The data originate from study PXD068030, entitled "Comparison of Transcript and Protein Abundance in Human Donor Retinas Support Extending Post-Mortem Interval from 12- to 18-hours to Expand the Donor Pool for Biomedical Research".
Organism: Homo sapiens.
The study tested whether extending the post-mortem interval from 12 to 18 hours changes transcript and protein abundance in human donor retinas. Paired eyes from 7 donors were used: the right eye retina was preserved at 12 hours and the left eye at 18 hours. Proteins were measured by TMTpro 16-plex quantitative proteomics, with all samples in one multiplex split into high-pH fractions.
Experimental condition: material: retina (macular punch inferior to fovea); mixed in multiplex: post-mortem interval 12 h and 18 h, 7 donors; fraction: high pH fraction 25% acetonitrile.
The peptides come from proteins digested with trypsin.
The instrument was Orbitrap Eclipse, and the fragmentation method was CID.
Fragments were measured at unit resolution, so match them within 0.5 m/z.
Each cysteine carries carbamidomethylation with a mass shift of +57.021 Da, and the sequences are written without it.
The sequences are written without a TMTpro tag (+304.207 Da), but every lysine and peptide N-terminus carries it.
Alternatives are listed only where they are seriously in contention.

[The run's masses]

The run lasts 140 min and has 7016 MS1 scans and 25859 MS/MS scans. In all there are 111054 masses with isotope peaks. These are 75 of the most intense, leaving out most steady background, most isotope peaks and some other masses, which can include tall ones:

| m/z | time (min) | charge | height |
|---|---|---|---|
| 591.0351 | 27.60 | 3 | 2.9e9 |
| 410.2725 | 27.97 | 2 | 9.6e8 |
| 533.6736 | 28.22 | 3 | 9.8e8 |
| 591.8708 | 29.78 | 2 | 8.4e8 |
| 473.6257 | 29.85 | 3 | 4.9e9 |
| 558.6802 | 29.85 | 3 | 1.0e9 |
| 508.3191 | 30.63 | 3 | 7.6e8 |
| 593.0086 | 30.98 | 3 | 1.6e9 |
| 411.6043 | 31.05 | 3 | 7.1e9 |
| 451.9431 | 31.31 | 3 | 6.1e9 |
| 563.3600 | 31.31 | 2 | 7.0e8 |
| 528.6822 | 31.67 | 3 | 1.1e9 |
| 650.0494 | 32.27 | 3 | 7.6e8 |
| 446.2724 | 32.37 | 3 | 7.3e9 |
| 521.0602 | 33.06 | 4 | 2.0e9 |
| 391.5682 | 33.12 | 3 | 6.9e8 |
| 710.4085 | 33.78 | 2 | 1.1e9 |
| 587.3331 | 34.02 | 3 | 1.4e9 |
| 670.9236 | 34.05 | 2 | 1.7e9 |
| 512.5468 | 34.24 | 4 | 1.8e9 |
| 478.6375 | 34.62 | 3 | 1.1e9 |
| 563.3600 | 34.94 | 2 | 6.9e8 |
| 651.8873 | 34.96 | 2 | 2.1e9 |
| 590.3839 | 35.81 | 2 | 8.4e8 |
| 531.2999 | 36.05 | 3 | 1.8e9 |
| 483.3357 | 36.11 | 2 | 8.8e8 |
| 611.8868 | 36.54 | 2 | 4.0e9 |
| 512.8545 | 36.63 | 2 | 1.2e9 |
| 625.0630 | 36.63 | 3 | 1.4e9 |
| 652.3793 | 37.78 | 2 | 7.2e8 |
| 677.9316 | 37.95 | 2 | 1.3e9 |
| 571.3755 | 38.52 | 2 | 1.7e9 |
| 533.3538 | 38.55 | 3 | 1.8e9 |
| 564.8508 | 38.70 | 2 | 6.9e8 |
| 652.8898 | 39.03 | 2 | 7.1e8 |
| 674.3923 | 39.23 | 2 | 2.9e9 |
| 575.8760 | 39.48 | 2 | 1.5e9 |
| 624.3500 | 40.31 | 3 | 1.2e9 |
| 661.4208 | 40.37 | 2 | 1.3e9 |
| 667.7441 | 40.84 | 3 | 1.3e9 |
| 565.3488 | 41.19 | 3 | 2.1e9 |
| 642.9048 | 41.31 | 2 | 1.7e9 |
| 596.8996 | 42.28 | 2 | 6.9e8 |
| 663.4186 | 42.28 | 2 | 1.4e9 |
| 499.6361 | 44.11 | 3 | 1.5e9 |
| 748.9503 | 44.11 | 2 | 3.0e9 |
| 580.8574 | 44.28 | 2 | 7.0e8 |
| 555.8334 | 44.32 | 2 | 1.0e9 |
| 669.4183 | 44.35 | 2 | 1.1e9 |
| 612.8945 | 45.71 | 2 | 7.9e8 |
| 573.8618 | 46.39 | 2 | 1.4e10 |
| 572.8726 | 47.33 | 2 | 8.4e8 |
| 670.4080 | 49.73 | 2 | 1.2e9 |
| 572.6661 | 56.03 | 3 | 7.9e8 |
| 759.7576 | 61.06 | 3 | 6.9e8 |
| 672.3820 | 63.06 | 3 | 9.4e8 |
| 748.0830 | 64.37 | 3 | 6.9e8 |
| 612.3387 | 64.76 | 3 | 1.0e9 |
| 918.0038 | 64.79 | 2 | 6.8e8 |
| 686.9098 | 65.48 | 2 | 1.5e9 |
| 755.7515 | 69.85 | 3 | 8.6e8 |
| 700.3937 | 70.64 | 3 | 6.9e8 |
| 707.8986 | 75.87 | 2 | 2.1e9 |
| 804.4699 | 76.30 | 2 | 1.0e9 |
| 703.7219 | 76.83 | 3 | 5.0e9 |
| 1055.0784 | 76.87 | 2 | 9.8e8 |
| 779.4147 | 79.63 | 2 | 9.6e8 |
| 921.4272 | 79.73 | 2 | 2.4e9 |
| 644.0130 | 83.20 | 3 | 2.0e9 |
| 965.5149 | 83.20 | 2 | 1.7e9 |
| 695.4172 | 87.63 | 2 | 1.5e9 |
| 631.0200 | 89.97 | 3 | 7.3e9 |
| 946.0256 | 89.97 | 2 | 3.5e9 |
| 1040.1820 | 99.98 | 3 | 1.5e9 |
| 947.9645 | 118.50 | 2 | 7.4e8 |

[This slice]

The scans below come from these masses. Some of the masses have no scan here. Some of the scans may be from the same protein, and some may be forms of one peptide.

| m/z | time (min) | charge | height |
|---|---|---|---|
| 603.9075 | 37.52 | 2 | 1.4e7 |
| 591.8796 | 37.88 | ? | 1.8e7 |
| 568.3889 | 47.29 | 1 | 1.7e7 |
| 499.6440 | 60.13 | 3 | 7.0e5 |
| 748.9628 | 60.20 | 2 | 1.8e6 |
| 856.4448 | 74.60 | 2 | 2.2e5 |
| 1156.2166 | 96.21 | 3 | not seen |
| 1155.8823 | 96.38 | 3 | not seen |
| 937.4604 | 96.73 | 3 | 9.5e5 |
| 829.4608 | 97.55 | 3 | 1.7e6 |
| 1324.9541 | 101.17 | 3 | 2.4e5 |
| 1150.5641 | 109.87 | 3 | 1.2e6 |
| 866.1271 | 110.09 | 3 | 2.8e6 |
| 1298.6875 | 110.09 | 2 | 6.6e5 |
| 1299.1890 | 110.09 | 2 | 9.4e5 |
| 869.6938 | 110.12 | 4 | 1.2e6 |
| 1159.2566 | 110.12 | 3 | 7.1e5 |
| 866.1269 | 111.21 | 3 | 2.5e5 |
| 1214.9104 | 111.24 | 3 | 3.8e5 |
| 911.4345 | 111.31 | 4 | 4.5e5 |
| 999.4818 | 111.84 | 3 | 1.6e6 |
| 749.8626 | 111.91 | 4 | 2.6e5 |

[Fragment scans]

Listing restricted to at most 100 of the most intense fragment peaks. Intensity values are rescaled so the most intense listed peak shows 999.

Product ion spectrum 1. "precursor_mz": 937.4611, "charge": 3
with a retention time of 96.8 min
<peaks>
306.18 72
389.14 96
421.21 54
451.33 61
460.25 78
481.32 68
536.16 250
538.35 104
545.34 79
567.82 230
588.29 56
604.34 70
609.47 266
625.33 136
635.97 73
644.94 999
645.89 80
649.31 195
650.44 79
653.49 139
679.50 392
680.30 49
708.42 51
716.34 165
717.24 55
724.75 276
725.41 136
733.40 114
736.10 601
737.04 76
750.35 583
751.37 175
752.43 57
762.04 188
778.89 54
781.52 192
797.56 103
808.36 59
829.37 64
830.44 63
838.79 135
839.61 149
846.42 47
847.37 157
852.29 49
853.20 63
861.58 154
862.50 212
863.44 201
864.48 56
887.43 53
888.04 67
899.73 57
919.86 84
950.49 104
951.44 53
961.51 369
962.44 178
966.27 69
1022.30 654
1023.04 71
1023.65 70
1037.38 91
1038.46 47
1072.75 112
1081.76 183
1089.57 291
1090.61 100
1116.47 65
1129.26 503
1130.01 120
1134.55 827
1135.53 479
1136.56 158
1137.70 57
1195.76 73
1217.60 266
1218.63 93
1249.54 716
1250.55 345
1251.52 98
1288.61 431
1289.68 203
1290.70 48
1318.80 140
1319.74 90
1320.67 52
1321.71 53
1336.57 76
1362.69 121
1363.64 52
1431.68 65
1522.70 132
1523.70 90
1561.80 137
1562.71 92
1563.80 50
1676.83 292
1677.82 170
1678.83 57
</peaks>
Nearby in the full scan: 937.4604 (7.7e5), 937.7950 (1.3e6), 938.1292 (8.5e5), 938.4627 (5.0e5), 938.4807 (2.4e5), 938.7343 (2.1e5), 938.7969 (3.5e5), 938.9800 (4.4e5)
Identified fragments:
306.18  y2
421.21  y3
536.16  y4
567.82  y10++
604.34  b2
609.47  b7++
625.33  y11++
644.94  b8++
649.31  y5
650.44  y5 13C
733.40  b3
750.35  y6
751.37  y6 13C
762.04  y13++
781.52  b10++
797.56  y14++
838.79  b11++
846.42  y7-NH3
861.58  y15++
862.50  b4
863.44  y7
864.48  y7 13C
887.43  b12++
950.49  y8
951.44  y8 13C
961.51  b5
962.44  b5 13C
1022.30  b15-H2O++
1037.38  y9
1038.46  y9 13C
1072.75  b16-H2O++
1081.76  b16++
1089.57  b6
1090.61  b6 13C
1129.26  b17-H2O++
1134.55  y10
1135.53  y10 13C
1195.76  b18++
1217.60  b7
1218.63  b7 13C
1249.54  y11
1250.55  y11 13C
1288.61  b8
1289.68  b8 13C
1318.80  b20++
1362.69  y12
1363.64  y12 13C
1431.68  b9-NH3
1522.70  y13
1523.70  y13 13C
1561.80  b10
1562.71  b10 13C
1676.83  b11
1677.82  b11 13C
Best match: WLEEVQQACLDPSSLTLDDMR
Certainty: high, 99%
From: Lysine-specific demethylase 5B (KDM5B, Q9UGL1)

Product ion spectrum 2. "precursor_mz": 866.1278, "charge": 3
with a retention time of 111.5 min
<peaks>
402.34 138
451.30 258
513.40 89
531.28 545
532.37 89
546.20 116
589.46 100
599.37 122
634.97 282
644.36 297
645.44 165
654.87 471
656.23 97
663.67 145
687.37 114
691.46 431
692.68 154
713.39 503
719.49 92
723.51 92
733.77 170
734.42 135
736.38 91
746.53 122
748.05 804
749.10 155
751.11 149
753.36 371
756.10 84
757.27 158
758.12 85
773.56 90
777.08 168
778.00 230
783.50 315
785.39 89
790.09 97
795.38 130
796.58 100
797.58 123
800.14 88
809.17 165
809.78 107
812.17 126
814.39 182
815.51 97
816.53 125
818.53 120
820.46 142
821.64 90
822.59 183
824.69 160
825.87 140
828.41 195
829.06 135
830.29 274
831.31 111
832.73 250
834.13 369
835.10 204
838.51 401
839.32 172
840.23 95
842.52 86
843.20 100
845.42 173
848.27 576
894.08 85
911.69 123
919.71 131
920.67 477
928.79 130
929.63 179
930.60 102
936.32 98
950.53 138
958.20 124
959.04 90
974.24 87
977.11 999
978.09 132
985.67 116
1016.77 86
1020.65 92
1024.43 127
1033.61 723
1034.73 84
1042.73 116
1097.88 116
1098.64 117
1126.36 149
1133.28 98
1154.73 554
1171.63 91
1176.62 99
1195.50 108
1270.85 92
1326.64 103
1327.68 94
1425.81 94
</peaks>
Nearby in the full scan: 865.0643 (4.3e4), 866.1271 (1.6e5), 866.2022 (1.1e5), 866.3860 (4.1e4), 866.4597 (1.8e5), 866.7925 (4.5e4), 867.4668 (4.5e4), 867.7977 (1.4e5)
Identified fragments:
402.34  y3
531.28  y4
532.37  y4 13C
644.36  y5
645.44  y5 13C
713.39  b10++
757.27  y6
758.12  y6 13C
814.39  y7
815.51  y7 13C
834.13  b12++ or y15-H2O++
843.20  y15++
920.67  b14++
929.63  y8
930.60  y8 13C
977.11  b15++
1033.61  b16++
1042.73  y9
1154.73  b18++
1171.63  y10
1326.64  b9
1327.68  b9 13C
1425.81  b10
Best match: FESEDLTSIVELDGLLEINR
Certainty: high, 99%
From: Cytoplasmic FMR1-interacting protein 1 (CYFIP1, Q7L576)

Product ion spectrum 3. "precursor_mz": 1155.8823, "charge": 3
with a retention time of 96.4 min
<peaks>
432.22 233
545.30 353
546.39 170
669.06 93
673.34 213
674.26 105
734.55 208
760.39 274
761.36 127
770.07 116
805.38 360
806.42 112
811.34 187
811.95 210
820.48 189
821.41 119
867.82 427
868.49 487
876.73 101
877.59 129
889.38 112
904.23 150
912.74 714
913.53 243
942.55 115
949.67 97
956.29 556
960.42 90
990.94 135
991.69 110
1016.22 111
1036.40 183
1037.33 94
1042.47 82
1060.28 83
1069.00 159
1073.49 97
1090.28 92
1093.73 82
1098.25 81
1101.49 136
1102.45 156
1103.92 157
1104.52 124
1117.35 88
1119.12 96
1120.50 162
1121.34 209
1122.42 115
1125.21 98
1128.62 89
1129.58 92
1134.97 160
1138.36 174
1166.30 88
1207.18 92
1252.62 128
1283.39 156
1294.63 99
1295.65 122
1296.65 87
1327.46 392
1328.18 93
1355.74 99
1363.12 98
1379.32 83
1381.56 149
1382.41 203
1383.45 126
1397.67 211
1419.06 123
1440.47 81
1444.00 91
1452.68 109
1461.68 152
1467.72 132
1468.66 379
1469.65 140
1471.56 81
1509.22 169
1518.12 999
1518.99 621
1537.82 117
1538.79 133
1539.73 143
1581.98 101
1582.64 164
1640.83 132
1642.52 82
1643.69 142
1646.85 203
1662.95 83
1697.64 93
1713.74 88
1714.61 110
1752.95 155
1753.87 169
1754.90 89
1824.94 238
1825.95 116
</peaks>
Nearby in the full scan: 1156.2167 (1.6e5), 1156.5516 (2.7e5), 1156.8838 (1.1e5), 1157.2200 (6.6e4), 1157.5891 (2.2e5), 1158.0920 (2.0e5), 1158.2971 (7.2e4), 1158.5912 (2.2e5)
Identified fragments:
432.22  y3
545.30  y4
546.39  y4 13C
673.34  y5
674.26  y5 13C
760.39  y6
761.36  y6 13C
805.38  b5
806.42  b5 13C
867.82  b14-H2O++
889.38  y7
912.74  b15++
956.29  b16++
1036.40  y8
1037.33  y8 13C
1120.50  b8
1294.63  y10
1381.56  y11
1467.72  b11
1468.66  y12
1469.65  y12 13C
1518.12  b26++
1538.79  b12
1539.73  b12 13C
1581.98  b27++
1713.74  y15
1714.61  y15 13C
1752.95  b14
1753.87  b14 13C
Best match: GEGQEPAFSFLATLASSSSEEM(ox)ESQLQER
Certainty: high, 99%
From: E3 ubiquitin-protein ligase BRE1A (RNF20, Q5VTR2)

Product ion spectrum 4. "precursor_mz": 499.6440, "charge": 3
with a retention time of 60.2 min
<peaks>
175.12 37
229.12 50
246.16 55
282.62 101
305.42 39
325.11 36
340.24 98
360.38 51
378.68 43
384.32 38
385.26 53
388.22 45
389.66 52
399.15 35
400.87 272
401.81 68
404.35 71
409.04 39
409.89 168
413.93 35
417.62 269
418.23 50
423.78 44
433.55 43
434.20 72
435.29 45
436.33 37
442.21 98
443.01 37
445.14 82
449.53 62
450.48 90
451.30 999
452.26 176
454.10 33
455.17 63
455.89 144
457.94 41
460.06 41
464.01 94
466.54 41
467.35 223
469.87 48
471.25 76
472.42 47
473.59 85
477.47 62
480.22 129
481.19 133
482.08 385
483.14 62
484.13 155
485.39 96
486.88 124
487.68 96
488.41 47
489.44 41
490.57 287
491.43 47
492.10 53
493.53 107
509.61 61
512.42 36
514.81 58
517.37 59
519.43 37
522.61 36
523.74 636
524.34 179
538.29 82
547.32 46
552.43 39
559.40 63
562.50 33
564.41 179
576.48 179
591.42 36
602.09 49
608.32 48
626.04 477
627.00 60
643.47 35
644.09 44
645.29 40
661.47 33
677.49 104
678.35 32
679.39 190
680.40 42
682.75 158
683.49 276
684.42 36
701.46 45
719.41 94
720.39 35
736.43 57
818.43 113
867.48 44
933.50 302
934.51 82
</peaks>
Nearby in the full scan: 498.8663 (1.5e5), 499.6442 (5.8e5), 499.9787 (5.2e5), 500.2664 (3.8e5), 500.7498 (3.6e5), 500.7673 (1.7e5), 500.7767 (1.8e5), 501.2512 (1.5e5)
Identified fragments:
340.24  y3++
400.87  b5-H2O++
404.35  b1
409.89  b5++
451.30  y1
452.26  y1 13C
467.35  b6++
517.37  b2
523.74  b7++
538.29  y7-H2O++
564.41  y2
679.39  y3
680.40  y3 13C
719.41  b4
720.39  b4 13C
818.43  b5
933.50  b6
934.51  b6 13C
Best match: VIN(deam)SVDIK
Certainty: high, 98%
From: WD repeat-containing protein 1 (WDR1, O75083)

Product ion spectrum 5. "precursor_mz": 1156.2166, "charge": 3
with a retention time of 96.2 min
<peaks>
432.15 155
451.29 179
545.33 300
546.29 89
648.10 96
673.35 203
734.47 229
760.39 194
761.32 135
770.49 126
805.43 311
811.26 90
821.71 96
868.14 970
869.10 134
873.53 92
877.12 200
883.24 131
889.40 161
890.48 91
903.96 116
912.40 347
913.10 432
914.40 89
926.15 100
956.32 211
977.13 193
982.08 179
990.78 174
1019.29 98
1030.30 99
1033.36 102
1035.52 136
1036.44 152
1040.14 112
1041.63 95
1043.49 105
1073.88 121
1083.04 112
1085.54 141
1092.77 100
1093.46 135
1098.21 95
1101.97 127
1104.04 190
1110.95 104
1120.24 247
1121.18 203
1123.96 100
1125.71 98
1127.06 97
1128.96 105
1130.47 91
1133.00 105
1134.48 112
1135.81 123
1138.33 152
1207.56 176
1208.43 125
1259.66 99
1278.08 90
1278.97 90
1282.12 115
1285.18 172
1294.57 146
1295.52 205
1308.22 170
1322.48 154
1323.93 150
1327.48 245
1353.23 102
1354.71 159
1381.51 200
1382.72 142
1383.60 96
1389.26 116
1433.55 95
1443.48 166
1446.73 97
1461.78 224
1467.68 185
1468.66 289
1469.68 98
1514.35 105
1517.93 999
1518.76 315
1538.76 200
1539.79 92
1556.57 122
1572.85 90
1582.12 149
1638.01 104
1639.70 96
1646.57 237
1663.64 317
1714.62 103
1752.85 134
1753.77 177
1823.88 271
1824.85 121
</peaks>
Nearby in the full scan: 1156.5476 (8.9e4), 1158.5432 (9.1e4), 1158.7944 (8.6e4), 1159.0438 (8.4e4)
Identified fragments:
432.15  y3
545.33  y4
546.29  y4 13C
673.35  y5
760.39  y6
805.43  b5
868.14  b14-H2O++
877.12  b14++
889.40  y7
890.48  y7 13C
912.40  b15++
914.40  y16++
1036.44  y8
1043.49  b18++
1207.56  b9
1208.43  b9 13C
1294.57  y10
1354.71  b10
1381.51  y11
1467.68  b11
1468.66  y12
1469.68  y12 13C
1517.93  b26++
1538.76  b12
1539.79  b12 13C
1572.85  b27-H2O++
1752.85  b14
1753.77  b14 13C
1823.88  b15
1824.85  b15 13C
Best match: GEGQEPAFSFLATLASSSSEEM(ox)ESQLQER isolated at M+1
Certainty: fairly high, 95%
From: E3 ubiquitin-protein ligase BRE1A (RNF20, Q5VTR2)

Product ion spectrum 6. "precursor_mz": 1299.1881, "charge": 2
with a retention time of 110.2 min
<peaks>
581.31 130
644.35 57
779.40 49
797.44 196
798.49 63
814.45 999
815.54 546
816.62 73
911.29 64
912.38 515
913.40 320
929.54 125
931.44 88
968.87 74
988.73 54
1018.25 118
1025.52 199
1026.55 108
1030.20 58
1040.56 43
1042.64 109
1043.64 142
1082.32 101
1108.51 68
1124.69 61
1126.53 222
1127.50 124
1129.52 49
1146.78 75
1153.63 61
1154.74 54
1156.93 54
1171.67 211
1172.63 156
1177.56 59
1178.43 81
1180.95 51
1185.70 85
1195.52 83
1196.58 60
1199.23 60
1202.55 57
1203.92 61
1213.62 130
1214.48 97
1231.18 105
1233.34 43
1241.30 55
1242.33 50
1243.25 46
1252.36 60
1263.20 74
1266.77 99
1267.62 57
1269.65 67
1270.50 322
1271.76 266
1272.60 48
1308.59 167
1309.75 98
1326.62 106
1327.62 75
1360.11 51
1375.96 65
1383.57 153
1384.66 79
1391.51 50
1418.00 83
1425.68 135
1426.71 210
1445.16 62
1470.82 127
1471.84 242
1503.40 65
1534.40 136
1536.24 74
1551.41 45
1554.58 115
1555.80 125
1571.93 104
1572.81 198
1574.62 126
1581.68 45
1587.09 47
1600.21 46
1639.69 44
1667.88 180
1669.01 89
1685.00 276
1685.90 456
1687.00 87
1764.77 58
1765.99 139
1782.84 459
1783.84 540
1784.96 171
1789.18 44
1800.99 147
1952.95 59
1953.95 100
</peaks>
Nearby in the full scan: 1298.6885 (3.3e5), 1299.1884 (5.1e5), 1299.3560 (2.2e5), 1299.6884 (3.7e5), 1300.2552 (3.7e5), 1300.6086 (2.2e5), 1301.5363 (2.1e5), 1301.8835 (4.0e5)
Identified fragments:
581.31  b2
644.35  y5
779.40  b4-H2O
797.44  b4 or y7-NH3
814.45  y7
815.54  y7 13C
912.38  b5
913.40  b5 13C
929.54  y8
1025.52  b6
1026.55  b6 13C
1042.64  y9
1108.51  b7-H2O
1126.53  b7
1127.50  b7 13C
1153.63  y10-H2O
1154.74  y10-H2O 13C
1171.67  y10
1172.63  y10 13C
1195.52  b8-H2O
1213.62  b8
1214.48  b8 13C
1270.50  y11
1308.59  b9-H2O
1309.75  b9-H2O 13C
1326.62  b9
1327.62  b9 13C
1425.68  b10
1470.82  y13
1571.93  y14
1667.88  b12
1669.01  b12 13C
1685.00  y15
1764.77  b13-H2O
1782.84  b13
1783.84  b13 13C
1952.95  b15
Best match: FESEDLTSIVELDGLLEINR isolated at M+1
Certainty: fairly high, 95%
Runners-up: FESEDLTSIVELDGLLEIN(deam)R - very low, 5%
Either deamidation, or the instrument picked a heavier isotope.
From: Cytoplasmic FMR1-interacting protein 1 (CYFIP1, Q7L576)

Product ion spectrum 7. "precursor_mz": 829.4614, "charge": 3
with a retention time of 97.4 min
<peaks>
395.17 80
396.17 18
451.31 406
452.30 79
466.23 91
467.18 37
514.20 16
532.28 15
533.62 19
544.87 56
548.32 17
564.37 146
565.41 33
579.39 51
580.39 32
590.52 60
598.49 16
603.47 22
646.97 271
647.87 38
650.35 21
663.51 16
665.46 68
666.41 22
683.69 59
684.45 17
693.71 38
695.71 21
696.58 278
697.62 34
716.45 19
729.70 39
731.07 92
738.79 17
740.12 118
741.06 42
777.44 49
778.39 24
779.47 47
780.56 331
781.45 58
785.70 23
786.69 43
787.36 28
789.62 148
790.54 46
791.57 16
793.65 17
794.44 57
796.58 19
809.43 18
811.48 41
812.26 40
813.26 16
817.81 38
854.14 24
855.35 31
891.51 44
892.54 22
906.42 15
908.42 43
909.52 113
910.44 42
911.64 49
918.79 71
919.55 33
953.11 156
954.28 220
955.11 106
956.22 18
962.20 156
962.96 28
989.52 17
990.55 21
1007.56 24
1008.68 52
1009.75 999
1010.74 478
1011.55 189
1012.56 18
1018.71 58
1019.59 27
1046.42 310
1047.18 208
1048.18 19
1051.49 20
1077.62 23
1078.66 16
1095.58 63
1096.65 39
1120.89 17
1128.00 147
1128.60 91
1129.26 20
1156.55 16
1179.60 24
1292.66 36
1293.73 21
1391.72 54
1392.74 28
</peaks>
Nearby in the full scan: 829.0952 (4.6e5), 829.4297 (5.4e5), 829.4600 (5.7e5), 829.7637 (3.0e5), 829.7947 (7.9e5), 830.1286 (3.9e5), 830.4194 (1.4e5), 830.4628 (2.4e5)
Identified fragments:
451.31  y1
452.30  y1 13C
564.37  y2
565.41  y2 13C
646.97  b10++
665.46  y3
666.41  y3 13C
696.58  b11++
731.07  b12-H2O++
740.12  b12++
780.56  b13-H2O++
789.62  b13++
794.44  y4
891.51  y5-H2O
909.52  y5
910.44  y5 13C
953.11  b16-H2O++
962.20  b16++
990.55  y6-H2O
1008.68  y6
1009.75  b17-H2O++
1077.62  y7-H2O
1078.66  y7-H2O 13C
1095.58  y7
1096.65  y7 13C
1179.60  b9
1292.66  b10
1293.73  b10 13C
1391.72  b11
1392.74  b11 13C
Best match: TAASEAACLIVSVDETIK
Certainty: fairly high, 90%
From: T-complex protein 1 subunit eta (CCT7, Q99832)

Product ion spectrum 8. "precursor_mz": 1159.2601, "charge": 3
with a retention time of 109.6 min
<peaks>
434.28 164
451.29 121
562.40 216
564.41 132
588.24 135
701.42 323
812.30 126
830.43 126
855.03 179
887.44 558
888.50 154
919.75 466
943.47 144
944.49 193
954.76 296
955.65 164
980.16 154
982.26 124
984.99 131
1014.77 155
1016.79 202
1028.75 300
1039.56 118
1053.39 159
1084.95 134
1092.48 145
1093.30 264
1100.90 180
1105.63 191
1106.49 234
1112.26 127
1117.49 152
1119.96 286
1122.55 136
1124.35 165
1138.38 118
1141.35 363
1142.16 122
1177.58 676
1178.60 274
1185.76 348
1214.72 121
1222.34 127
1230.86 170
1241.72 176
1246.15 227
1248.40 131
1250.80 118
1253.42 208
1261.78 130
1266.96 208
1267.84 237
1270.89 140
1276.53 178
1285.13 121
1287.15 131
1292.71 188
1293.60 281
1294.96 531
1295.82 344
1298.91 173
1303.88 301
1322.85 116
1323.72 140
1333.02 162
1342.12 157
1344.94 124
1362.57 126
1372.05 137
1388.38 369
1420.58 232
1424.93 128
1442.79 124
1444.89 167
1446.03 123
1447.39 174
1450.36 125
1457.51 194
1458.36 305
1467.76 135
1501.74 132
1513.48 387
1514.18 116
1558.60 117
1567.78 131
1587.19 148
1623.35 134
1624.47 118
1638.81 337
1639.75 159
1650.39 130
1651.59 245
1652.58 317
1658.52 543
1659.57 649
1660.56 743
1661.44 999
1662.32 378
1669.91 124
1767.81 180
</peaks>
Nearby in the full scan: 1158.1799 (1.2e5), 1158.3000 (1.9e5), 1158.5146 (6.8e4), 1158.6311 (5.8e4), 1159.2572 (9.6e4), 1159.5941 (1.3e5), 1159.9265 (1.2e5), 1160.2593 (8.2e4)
Identified fragments:
434.28  b1
562.40  b2
588.24  y6
701.42  y7
830.43  y8
855.03  b9++
887.44  b5
888.50  b5 13C
919.75  b10++
943.47  y9
1028.75  b12++
1092.48  b13++
1100.90  y17++
1106.49  y10
1141.35  b14-H2O++
1177.58  y11
1178.60  y11 13C
1185.76  b15++
1230.86  y19++
1266.96  b16++
1276.53  b8
1292.71  y12
1294.96  y20++
1323.72  b17++
1388.38  b18++
1420.58  y13
1444.89  b19++
1501.74  b21++
1558.60  b22++
1567.78  y14
1587.19  b23++
1638.81  y15
1639.75  y15 13C
1651.59  b24++
1767.81  y16
Best match: EQPLDEEMKEAFQN(deam)AYLELGGLGER
Certainty: fairly high, 95%
From: Sodium/potassium-transporting ATPase subunit alpha-3 (ATP1A3, P13637)

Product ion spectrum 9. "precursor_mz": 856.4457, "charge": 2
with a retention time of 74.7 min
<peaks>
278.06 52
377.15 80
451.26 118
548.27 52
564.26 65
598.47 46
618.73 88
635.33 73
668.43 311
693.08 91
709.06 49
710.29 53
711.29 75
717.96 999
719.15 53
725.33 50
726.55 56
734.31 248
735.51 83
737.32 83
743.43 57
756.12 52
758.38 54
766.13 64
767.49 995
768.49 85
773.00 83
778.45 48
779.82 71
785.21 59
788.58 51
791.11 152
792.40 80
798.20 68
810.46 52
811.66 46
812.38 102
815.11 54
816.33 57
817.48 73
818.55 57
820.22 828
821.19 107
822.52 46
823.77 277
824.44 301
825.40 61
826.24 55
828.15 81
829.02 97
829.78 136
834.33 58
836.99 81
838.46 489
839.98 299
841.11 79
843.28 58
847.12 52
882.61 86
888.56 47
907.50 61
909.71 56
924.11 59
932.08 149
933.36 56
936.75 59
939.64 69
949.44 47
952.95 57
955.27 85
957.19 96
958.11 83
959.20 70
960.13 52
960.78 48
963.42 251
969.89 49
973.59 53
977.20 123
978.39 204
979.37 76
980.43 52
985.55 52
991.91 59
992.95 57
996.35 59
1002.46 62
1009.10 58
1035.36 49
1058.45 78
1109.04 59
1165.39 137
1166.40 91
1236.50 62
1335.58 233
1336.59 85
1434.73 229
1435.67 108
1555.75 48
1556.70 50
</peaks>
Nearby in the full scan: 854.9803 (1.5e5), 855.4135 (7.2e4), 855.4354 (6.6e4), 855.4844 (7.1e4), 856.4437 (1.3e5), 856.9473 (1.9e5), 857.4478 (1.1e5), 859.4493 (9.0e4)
Identified fragments:
278.06  y2
377.15  y3
564.26  b2
635.33  b3
710.29  y6
734.31  b4
735.51  b4 13C
767.49  y7
768.49  y7 13C
791.11  b5
824.44  y8
825.40  y8 13C
888.56  b6
978.39  y10
979.37  y10 13C
1002.46  b8
1165.39  b9
1166.40  b9 13C
1236.50  b10
1335.58  b11
1336.59  b11 13C
1434.73  b12
1435.67  b12 13C
Best match: CVAVGPGGYAVVVC
Certainty: high, 99%
From: WD repeat-containing protein 1 (WDR1, O75083)

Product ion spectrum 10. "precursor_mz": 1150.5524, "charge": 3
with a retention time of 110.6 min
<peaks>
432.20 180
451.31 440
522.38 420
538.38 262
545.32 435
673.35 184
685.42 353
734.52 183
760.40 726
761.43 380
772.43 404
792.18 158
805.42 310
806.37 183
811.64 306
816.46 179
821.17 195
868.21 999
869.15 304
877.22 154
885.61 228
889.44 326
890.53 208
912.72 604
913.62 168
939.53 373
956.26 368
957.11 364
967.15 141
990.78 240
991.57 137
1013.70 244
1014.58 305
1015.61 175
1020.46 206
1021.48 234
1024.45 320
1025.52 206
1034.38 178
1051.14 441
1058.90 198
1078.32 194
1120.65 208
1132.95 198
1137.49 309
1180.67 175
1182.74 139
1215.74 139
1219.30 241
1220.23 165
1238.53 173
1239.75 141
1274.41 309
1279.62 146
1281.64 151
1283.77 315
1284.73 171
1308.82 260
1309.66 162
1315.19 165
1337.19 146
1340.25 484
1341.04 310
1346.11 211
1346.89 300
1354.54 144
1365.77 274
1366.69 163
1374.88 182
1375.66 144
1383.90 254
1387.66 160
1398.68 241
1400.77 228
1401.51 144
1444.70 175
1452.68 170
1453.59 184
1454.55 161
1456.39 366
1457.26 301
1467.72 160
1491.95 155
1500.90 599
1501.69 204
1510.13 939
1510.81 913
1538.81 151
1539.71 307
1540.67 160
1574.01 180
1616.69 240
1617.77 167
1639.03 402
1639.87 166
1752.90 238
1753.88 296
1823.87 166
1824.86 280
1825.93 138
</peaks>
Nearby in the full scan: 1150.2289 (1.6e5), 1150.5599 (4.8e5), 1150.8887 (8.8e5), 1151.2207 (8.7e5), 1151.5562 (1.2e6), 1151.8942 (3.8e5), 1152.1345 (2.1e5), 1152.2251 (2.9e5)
Against scan 3, the neutral mass is about 15.99 Da lighter. Shared peaks include scan 3's b12, b14, b15++, y3, y4, y5, y6 and y7. Moved by the same mass, divided by the ion's charge: that scan's b26++ to 1510.13, b27++ to 1574.01, y8 to 1020.46, y11 to 1365.77, y12 to 1452.68.
Identified fragments:
432.20  y3
545.32  y4
673.35  y5
760.40  y6
761.43  y6 13C
805.42  b5
806.37  b5 13C
868.21  b14-H2O++
877.22  b14++
889.44  y7
890.53  y7 13C
912.72  b15++
956.26  b16++ or y17++
1020.46  y8
1120.65  b8
1215.74  b21++
1274.41  y23++
1346.11  b23++
1354.54  b10
1365.77  y11
1366.69  y11 13C
1387.66  y25++
1452.68  y12
1453.59  b25++
1467.72  b11
1500.90  b26-H2O++
1510.13  b26++
1538.81  b12
1539.71  y13
1540.67  y13 13C
1574.01  b27++
1752.90  b14
1753.88  b14 13C
1823.87  b15
Best match: GEGQEPAFSFLATLASSSSEEMESQLQER
Certainty: high, 99%
From: E3 ubiquitin-protein ligase BRE1A (RNF20, Q5VTR2)

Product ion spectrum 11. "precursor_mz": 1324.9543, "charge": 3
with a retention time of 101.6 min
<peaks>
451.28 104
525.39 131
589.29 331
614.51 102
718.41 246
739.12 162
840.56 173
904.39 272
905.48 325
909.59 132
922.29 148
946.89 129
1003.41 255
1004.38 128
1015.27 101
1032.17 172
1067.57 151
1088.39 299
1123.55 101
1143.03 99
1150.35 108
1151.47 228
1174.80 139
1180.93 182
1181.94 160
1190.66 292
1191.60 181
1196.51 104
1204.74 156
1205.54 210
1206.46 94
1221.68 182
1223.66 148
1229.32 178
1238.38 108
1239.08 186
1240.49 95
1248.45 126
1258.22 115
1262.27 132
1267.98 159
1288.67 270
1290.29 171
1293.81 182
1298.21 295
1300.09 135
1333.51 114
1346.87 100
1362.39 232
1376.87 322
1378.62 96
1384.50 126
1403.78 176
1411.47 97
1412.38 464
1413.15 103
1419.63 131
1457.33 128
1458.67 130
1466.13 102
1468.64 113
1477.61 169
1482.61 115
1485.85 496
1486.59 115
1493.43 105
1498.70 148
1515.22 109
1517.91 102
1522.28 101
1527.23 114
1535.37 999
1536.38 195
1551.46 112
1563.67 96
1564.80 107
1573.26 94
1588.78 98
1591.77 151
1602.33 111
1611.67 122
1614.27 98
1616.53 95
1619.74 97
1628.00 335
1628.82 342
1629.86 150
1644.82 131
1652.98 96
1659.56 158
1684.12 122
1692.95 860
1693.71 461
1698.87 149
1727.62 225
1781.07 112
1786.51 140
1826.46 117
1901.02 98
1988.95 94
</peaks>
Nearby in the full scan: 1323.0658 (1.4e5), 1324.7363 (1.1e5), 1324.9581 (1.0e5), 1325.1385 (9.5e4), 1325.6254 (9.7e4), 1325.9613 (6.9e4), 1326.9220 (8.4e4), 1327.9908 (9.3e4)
Identified fragments:
589.29  y5
718.41  y6
739.12  b11++
904.39  y7
1003.41  y8
1004.38  y8 13C
1032.17  b16++
1205.54  b8
1206.46  b8 13C
1221.68  y10
1376.87  b22++
1384.50  y24++
1412.38  b23++
1458.67  b11-H2O
1466.13  y25++
1485.85  b24++
1535.37  b25++
1611.67  y13
1628.00  b26++
1692.95  b27++
Best match: HAQGGTWYGVDINN(deam)EDIADNFEAFVWEPAM(ox)VR
Certainty: low, 40%
Runners-up: HAQGGTWYGVDIN(deam)NEDIADNFEAFVWEPAM(ox)VR - very low, 20%; HAQ(deam)GGTWYGVDINNEDIADNFEAFVWEPAM(ox)VR - very low, 10%; HAQGGTWYGVDINNEDIADN(deam)FEAFVWEPAM(ox)VR - very low, 5%
Positional isomers that this scan does not fully resolve.
From: T-complex protein 1 subunit eta (CCT7, Q99832), if the peptide is right

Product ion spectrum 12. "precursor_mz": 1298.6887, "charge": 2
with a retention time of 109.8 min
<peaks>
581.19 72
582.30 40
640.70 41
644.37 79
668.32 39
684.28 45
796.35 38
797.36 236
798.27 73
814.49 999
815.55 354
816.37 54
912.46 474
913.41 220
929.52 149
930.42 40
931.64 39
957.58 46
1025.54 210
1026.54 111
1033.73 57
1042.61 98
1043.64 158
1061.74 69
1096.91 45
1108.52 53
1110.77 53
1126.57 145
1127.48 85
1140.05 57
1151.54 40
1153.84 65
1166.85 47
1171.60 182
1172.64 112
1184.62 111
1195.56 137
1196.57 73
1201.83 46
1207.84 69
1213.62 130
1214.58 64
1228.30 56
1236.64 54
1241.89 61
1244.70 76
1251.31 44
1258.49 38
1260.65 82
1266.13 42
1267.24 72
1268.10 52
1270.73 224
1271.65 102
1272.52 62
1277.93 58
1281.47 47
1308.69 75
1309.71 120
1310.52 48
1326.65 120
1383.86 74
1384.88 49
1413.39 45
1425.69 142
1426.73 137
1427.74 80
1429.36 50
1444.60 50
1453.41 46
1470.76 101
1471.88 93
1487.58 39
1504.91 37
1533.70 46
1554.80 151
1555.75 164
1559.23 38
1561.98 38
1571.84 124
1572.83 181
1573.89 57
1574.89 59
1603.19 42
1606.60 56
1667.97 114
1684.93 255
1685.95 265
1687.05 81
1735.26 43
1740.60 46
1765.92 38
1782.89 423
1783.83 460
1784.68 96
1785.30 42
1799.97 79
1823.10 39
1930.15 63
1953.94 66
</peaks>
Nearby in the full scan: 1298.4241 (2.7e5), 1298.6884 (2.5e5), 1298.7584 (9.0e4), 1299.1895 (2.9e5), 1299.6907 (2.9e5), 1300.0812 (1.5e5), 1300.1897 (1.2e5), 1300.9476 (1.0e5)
The same neutral mass as scan 2, at another charge, but 2 min earlier. The peaks in common include scan 2's b9, b10, y5, y7, y8, y9 and y10.
Identified fragments:
581.19  b2
644.37  y5
668.32  b3
797.36  b4
798.27  b4 13C
814.49  y7
815.55  y7 13C
912.46  b5
913.41  b5 13C
929.52  y8
930.42  y8 13C
1025.54  b6
1026.54  b6 13C
1042.61  y9
1108.52  b7-H2O
1126.57  b7
1127.48  b7 13C
1171.60  y10
1172.64  y10 13C
1195.56  b8-H2O
1213.62  b8
1214.58  b8 13C
1270.73  y11
1271.65  y11 13C
1308.69  b9-H2O
1309.71  b9-NH3
1310.52  b9-NH3 13C
1326.65  b9
1383.86  y12
1384.88  y12 13C
1425.69  b10
1426.73  b10 13C
1470.76  y13
1471.88  y13 13C
1554.80  b11
1555.75  b11 13C
1571.84  y14
1667.97  b12 or y15-NH3
1684.93  y15
1685.95  y15 13C
1782.89  b13
1783.83  b13 13C
1799.97  y16
Best match: FESEDLTSIVELDGLLEINR
Certainty: high, 99%
From: Cytoplasmic FMR1-interacting protein 1 (CYFIP1, Q7L576)

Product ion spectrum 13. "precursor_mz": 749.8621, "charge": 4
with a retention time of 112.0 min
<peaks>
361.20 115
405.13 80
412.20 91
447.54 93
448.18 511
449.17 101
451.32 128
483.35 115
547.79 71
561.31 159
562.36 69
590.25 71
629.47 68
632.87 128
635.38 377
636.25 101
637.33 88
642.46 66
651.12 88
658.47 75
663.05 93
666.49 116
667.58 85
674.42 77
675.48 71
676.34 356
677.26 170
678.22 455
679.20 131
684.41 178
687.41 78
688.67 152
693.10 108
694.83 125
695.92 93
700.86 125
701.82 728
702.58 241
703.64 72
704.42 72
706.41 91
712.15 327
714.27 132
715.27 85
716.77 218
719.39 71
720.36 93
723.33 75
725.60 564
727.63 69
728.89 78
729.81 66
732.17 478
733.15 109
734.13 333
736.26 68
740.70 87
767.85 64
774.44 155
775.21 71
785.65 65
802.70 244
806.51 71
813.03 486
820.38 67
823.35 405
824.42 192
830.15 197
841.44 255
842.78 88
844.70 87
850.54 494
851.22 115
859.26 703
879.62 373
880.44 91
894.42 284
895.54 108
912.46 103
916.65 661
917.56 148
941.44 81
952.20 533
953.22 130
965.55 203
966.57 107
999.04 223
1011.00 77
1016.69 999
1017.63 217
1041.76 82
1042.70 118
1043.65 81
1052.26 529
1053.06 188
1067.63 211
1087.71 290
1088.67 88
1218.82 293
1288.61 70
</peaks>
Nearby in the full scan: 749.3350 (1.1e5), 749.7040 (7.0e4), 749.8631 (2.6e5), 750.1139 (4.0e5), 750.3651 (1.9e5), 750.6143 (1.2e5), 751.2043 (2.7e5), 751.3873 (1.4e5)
Identified fragments:
361.20  y3
412.20  y7++
448.18  y4
449.17  y4 13C
483.35  y9++
547.79  y10++
561.31  y5
590.25  b3
676.34  y6
677.26  y6 13C
687.41  b9++
802.70  b11++
823.35  y7
824.42  y7 13C
859.26  b12++
894.42  y8
895.54  y8 13C
916.65  b13++
952.20  b14++
965.55  y9
966.57  y9 13C
1016.69  b15++
1052.26  b16++
1087.71  b17++
1218.82  b19++
Best match: AVDWIFSHIDDLDAEAAM(ox)DISEGR
Certainty: high, 99%
From: Ubiquitin carboxyl-terminal hydrolase 5 (USP5, P45974)

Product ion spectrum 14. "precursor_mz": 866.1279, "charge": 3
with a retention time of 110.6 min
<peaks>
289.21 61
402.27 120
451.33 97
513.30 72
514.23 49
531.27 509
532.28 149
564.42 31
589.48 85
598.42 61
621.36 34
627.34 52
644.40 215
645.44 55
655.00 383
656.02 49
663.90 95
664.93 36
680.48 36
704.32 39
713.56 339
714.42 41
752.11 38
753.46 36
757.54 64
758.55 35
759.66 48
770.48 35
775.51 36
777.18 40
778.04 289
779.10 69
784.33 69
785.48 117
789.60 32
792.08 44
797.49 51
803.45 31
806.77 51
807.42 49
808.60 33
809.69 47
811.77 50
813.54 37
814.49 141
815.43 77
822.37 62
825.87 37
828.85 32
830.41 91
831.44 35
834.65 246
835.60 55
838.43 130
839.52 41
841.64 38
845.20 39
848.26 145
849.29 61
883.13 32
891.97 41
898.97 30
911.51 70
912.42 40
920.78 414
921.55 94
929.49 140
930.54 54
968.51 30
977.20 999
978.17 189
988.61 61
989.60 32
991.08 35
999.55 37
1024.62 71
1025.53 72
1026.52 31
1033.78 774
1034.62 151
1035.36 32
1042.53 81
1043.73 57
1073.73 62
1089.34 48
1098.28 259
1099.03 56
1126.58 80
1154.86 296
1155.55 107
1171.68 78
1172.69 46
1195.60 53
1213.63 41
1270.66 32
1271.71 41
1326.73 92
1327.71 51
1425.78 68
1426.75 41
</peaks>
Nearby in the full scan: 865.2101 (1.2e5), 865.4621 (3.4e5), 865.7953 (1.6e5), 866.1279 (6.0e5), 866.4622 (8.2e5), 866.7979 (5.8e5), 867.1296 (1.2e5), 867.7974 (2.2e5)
Same precursor as scan 2. The peaks in common include that scan's y3, y4, y5, y6, y7, y8, y9 and y10.
Identified fragments:
289.21  y2
402.27  y3
531.27  y4
532.28  y4 13C
644.40  y5
645.44  y5 13C
663.90  b9++
713.56  b10++
757.54  y6
758.55  y6 13C
778.04  b11++
814.49  y7
815.43  y7 13C
834.65  b12++ or y15-NH3++
920.78  b14++
929.49  y8
930.54  y8 13C
977.20  b15++
1033.78  b16++
1042.53  y9
1098.28  b17++
1126.58  b7
1154.86  b18++
1171.68  y10
1172.69  y10 13C
1195.60  b8-H2O
1213.63  b8
1270.66  y11
1326.73  b9
1327.71  b9 13C
1425.78  b10
1426.75  b10 13C
Best match: FESEDLTSIVELDGLLEINR
Certainty: high, 99%
From: Cytoplasmic FMR1-interacting protein 1 (CYFIP1, Q7L576)

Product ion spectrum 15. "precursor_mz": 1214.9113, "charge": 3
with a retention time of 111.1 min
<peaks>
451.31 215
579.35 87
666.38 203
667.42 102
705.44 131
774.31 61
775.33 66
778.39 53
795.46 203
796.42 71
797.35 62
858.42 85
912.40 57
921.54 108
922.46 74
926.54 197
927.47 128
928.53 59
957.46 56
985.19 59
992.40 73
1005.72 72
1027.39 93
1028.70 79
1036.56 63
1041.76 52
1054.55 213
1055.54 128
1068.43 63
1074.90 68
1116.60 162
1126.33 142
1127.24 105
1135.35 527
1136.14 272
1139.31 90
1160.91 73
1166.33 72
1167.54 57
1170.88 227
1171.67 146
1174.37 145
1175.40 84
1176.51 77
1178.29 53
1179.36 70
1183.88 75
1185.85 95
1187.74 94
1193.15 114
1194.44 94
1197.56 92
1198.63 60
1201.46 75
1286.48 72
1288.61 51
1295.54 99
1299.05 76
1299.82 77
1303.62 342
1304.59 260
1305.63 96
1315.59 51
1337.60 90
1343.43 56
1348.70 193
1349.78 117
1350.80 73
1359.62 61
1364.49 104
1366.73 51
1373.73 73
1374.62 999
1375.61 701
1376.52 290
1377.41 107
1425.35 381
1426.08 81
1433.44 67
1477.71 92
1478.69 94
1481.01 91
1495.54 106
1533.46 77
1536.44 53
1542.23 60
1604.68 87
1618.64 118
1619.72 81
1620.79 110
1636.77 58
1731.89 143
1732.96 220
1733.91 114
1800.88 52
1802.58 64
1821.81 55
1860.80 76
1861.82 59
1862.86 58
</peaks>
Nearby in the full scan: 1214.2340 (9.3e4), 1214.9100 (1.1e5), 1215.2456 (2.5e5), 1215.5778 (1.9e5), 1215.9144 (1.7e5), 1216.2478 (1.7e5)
Identified fragments:
451.31  y1
579.35  y2
666.38  y3
667.42  y3 13C
778.39  y4-NH3
795.46  y4
796.42  y4 13C
912.40  b5
926.54  y5
927.47  y5 13C
1027.39  b6
1036.56  y6-H2O
1054.55  y6
1055.54  y6 13C
1135.35  y16++
1170.88  y17++
1295.54  b19++
1303.62  b8
1304.59  b8 13C
1348.70  y8
1349.78  y8 13C
1374.62  b9
1375.61  b9 13C
1477.71  y9
1478.69  y9 13C
1495.54  y22++
1731.89  b12
1860.80  b13
1861.82  b13 13C
Best match: SVYEEDFEAPFLEM(ox)SAEFFQMESQK
Certainty: high, 99%
From: Cullin-3 (CUL3, Q13618)

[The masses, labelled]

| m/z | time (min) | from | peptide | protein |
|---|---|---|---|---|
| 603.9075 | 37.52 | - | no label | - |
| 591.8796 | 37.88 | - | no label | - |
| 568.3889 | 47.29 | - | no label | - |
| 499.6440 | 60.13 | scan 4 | VIN(deam)SVDIK | WDR1 |
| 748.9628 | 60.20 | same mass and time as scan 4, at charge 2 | VIN(deam)SVDIK | WDR1 |
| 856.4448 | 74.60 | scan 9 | CVAVGPGGYAVVVC | WDR1 |
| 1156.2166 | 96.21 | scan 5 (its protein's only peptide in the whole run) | GEGQEPAFSFLATLASSSSEEM(ox)ESQLQER isolated at M+1 | RNF20 (rests on one peptide) |
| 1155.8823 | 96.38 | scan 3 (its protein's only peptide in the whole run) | GEGQEPAFSFLATLASSSSEEM(ox)ESQLQER | RNF20 (rests on one peptide) |
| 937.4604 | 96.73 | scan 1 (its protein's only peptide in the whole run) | WLEEVQQACLDPSSLTLDDMR | KDM5B (rests on one peptide) |
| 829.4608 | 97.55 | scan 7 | TAASEAACLIVSVDETIK | CCT7 |
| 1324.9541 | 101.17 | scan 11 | HAQGGTWYGVDINN(deam)EDIADNFEAFVWEPAM(ox)VR (only a guess) | CCT7, if the peptide is right |
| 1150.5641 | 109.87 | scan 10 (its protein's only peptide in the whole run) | GEGQEPAFSFLATLASSSSEEMESQLQER | RNF20 (rests on one peptide) |
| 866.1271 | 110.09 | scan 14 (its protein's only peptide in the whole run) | FESEDLTSIVELDGLLEINR | CYFIP1 (rests on one peptide) |
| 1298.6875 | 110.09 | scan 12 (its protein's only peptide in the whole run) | FESEDLTSIVELDGLLEINR | CYFIP1 (rests on one peptide) |
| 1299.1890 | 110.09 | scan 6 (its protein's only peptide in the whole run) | FESEDLTSIVELDGLLEINR isolated at M+1 | CYFIP1 (rests on one peptide) |
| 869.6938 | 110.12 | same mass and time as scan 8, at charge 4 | EQPLDEEMKEAFQN(deam)AYLELGGLGER | ATP1A3 |
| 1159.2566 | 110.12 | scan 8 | EQPLDEEMKEAFQN(deam)AYLELGGLGER | ATP1A3 |
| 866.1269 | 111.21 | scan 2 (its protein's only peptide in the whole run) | FESEDLTSIVELDGLLEINR | CYFIP1 (rests on one peptide) |
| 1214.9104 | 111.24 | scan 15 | SVYEEDFEAPFLEM(ox)SAEFFQMESQK | CUL3 |
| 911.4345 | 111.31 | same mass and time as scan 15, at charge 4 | SVYEEDFEAPFLEM(ox)SAEFFQMESQK | CUL3 |
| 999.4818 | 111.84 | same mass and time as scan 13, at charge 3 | AVDWIFSHIDDLDAEAAM(ox)DISEGR | USP5 |
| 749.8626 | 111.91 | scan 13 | AVDWIFSHIDDLDAEAAM(ox)DISEGR | USP5 |

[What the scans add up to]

- Scans 4 and 9: 2 peptides of WD repeat-containing protein 1 (WDR1, O75083). These scans cover residues 148-155 and 412-425 of its 606 residues.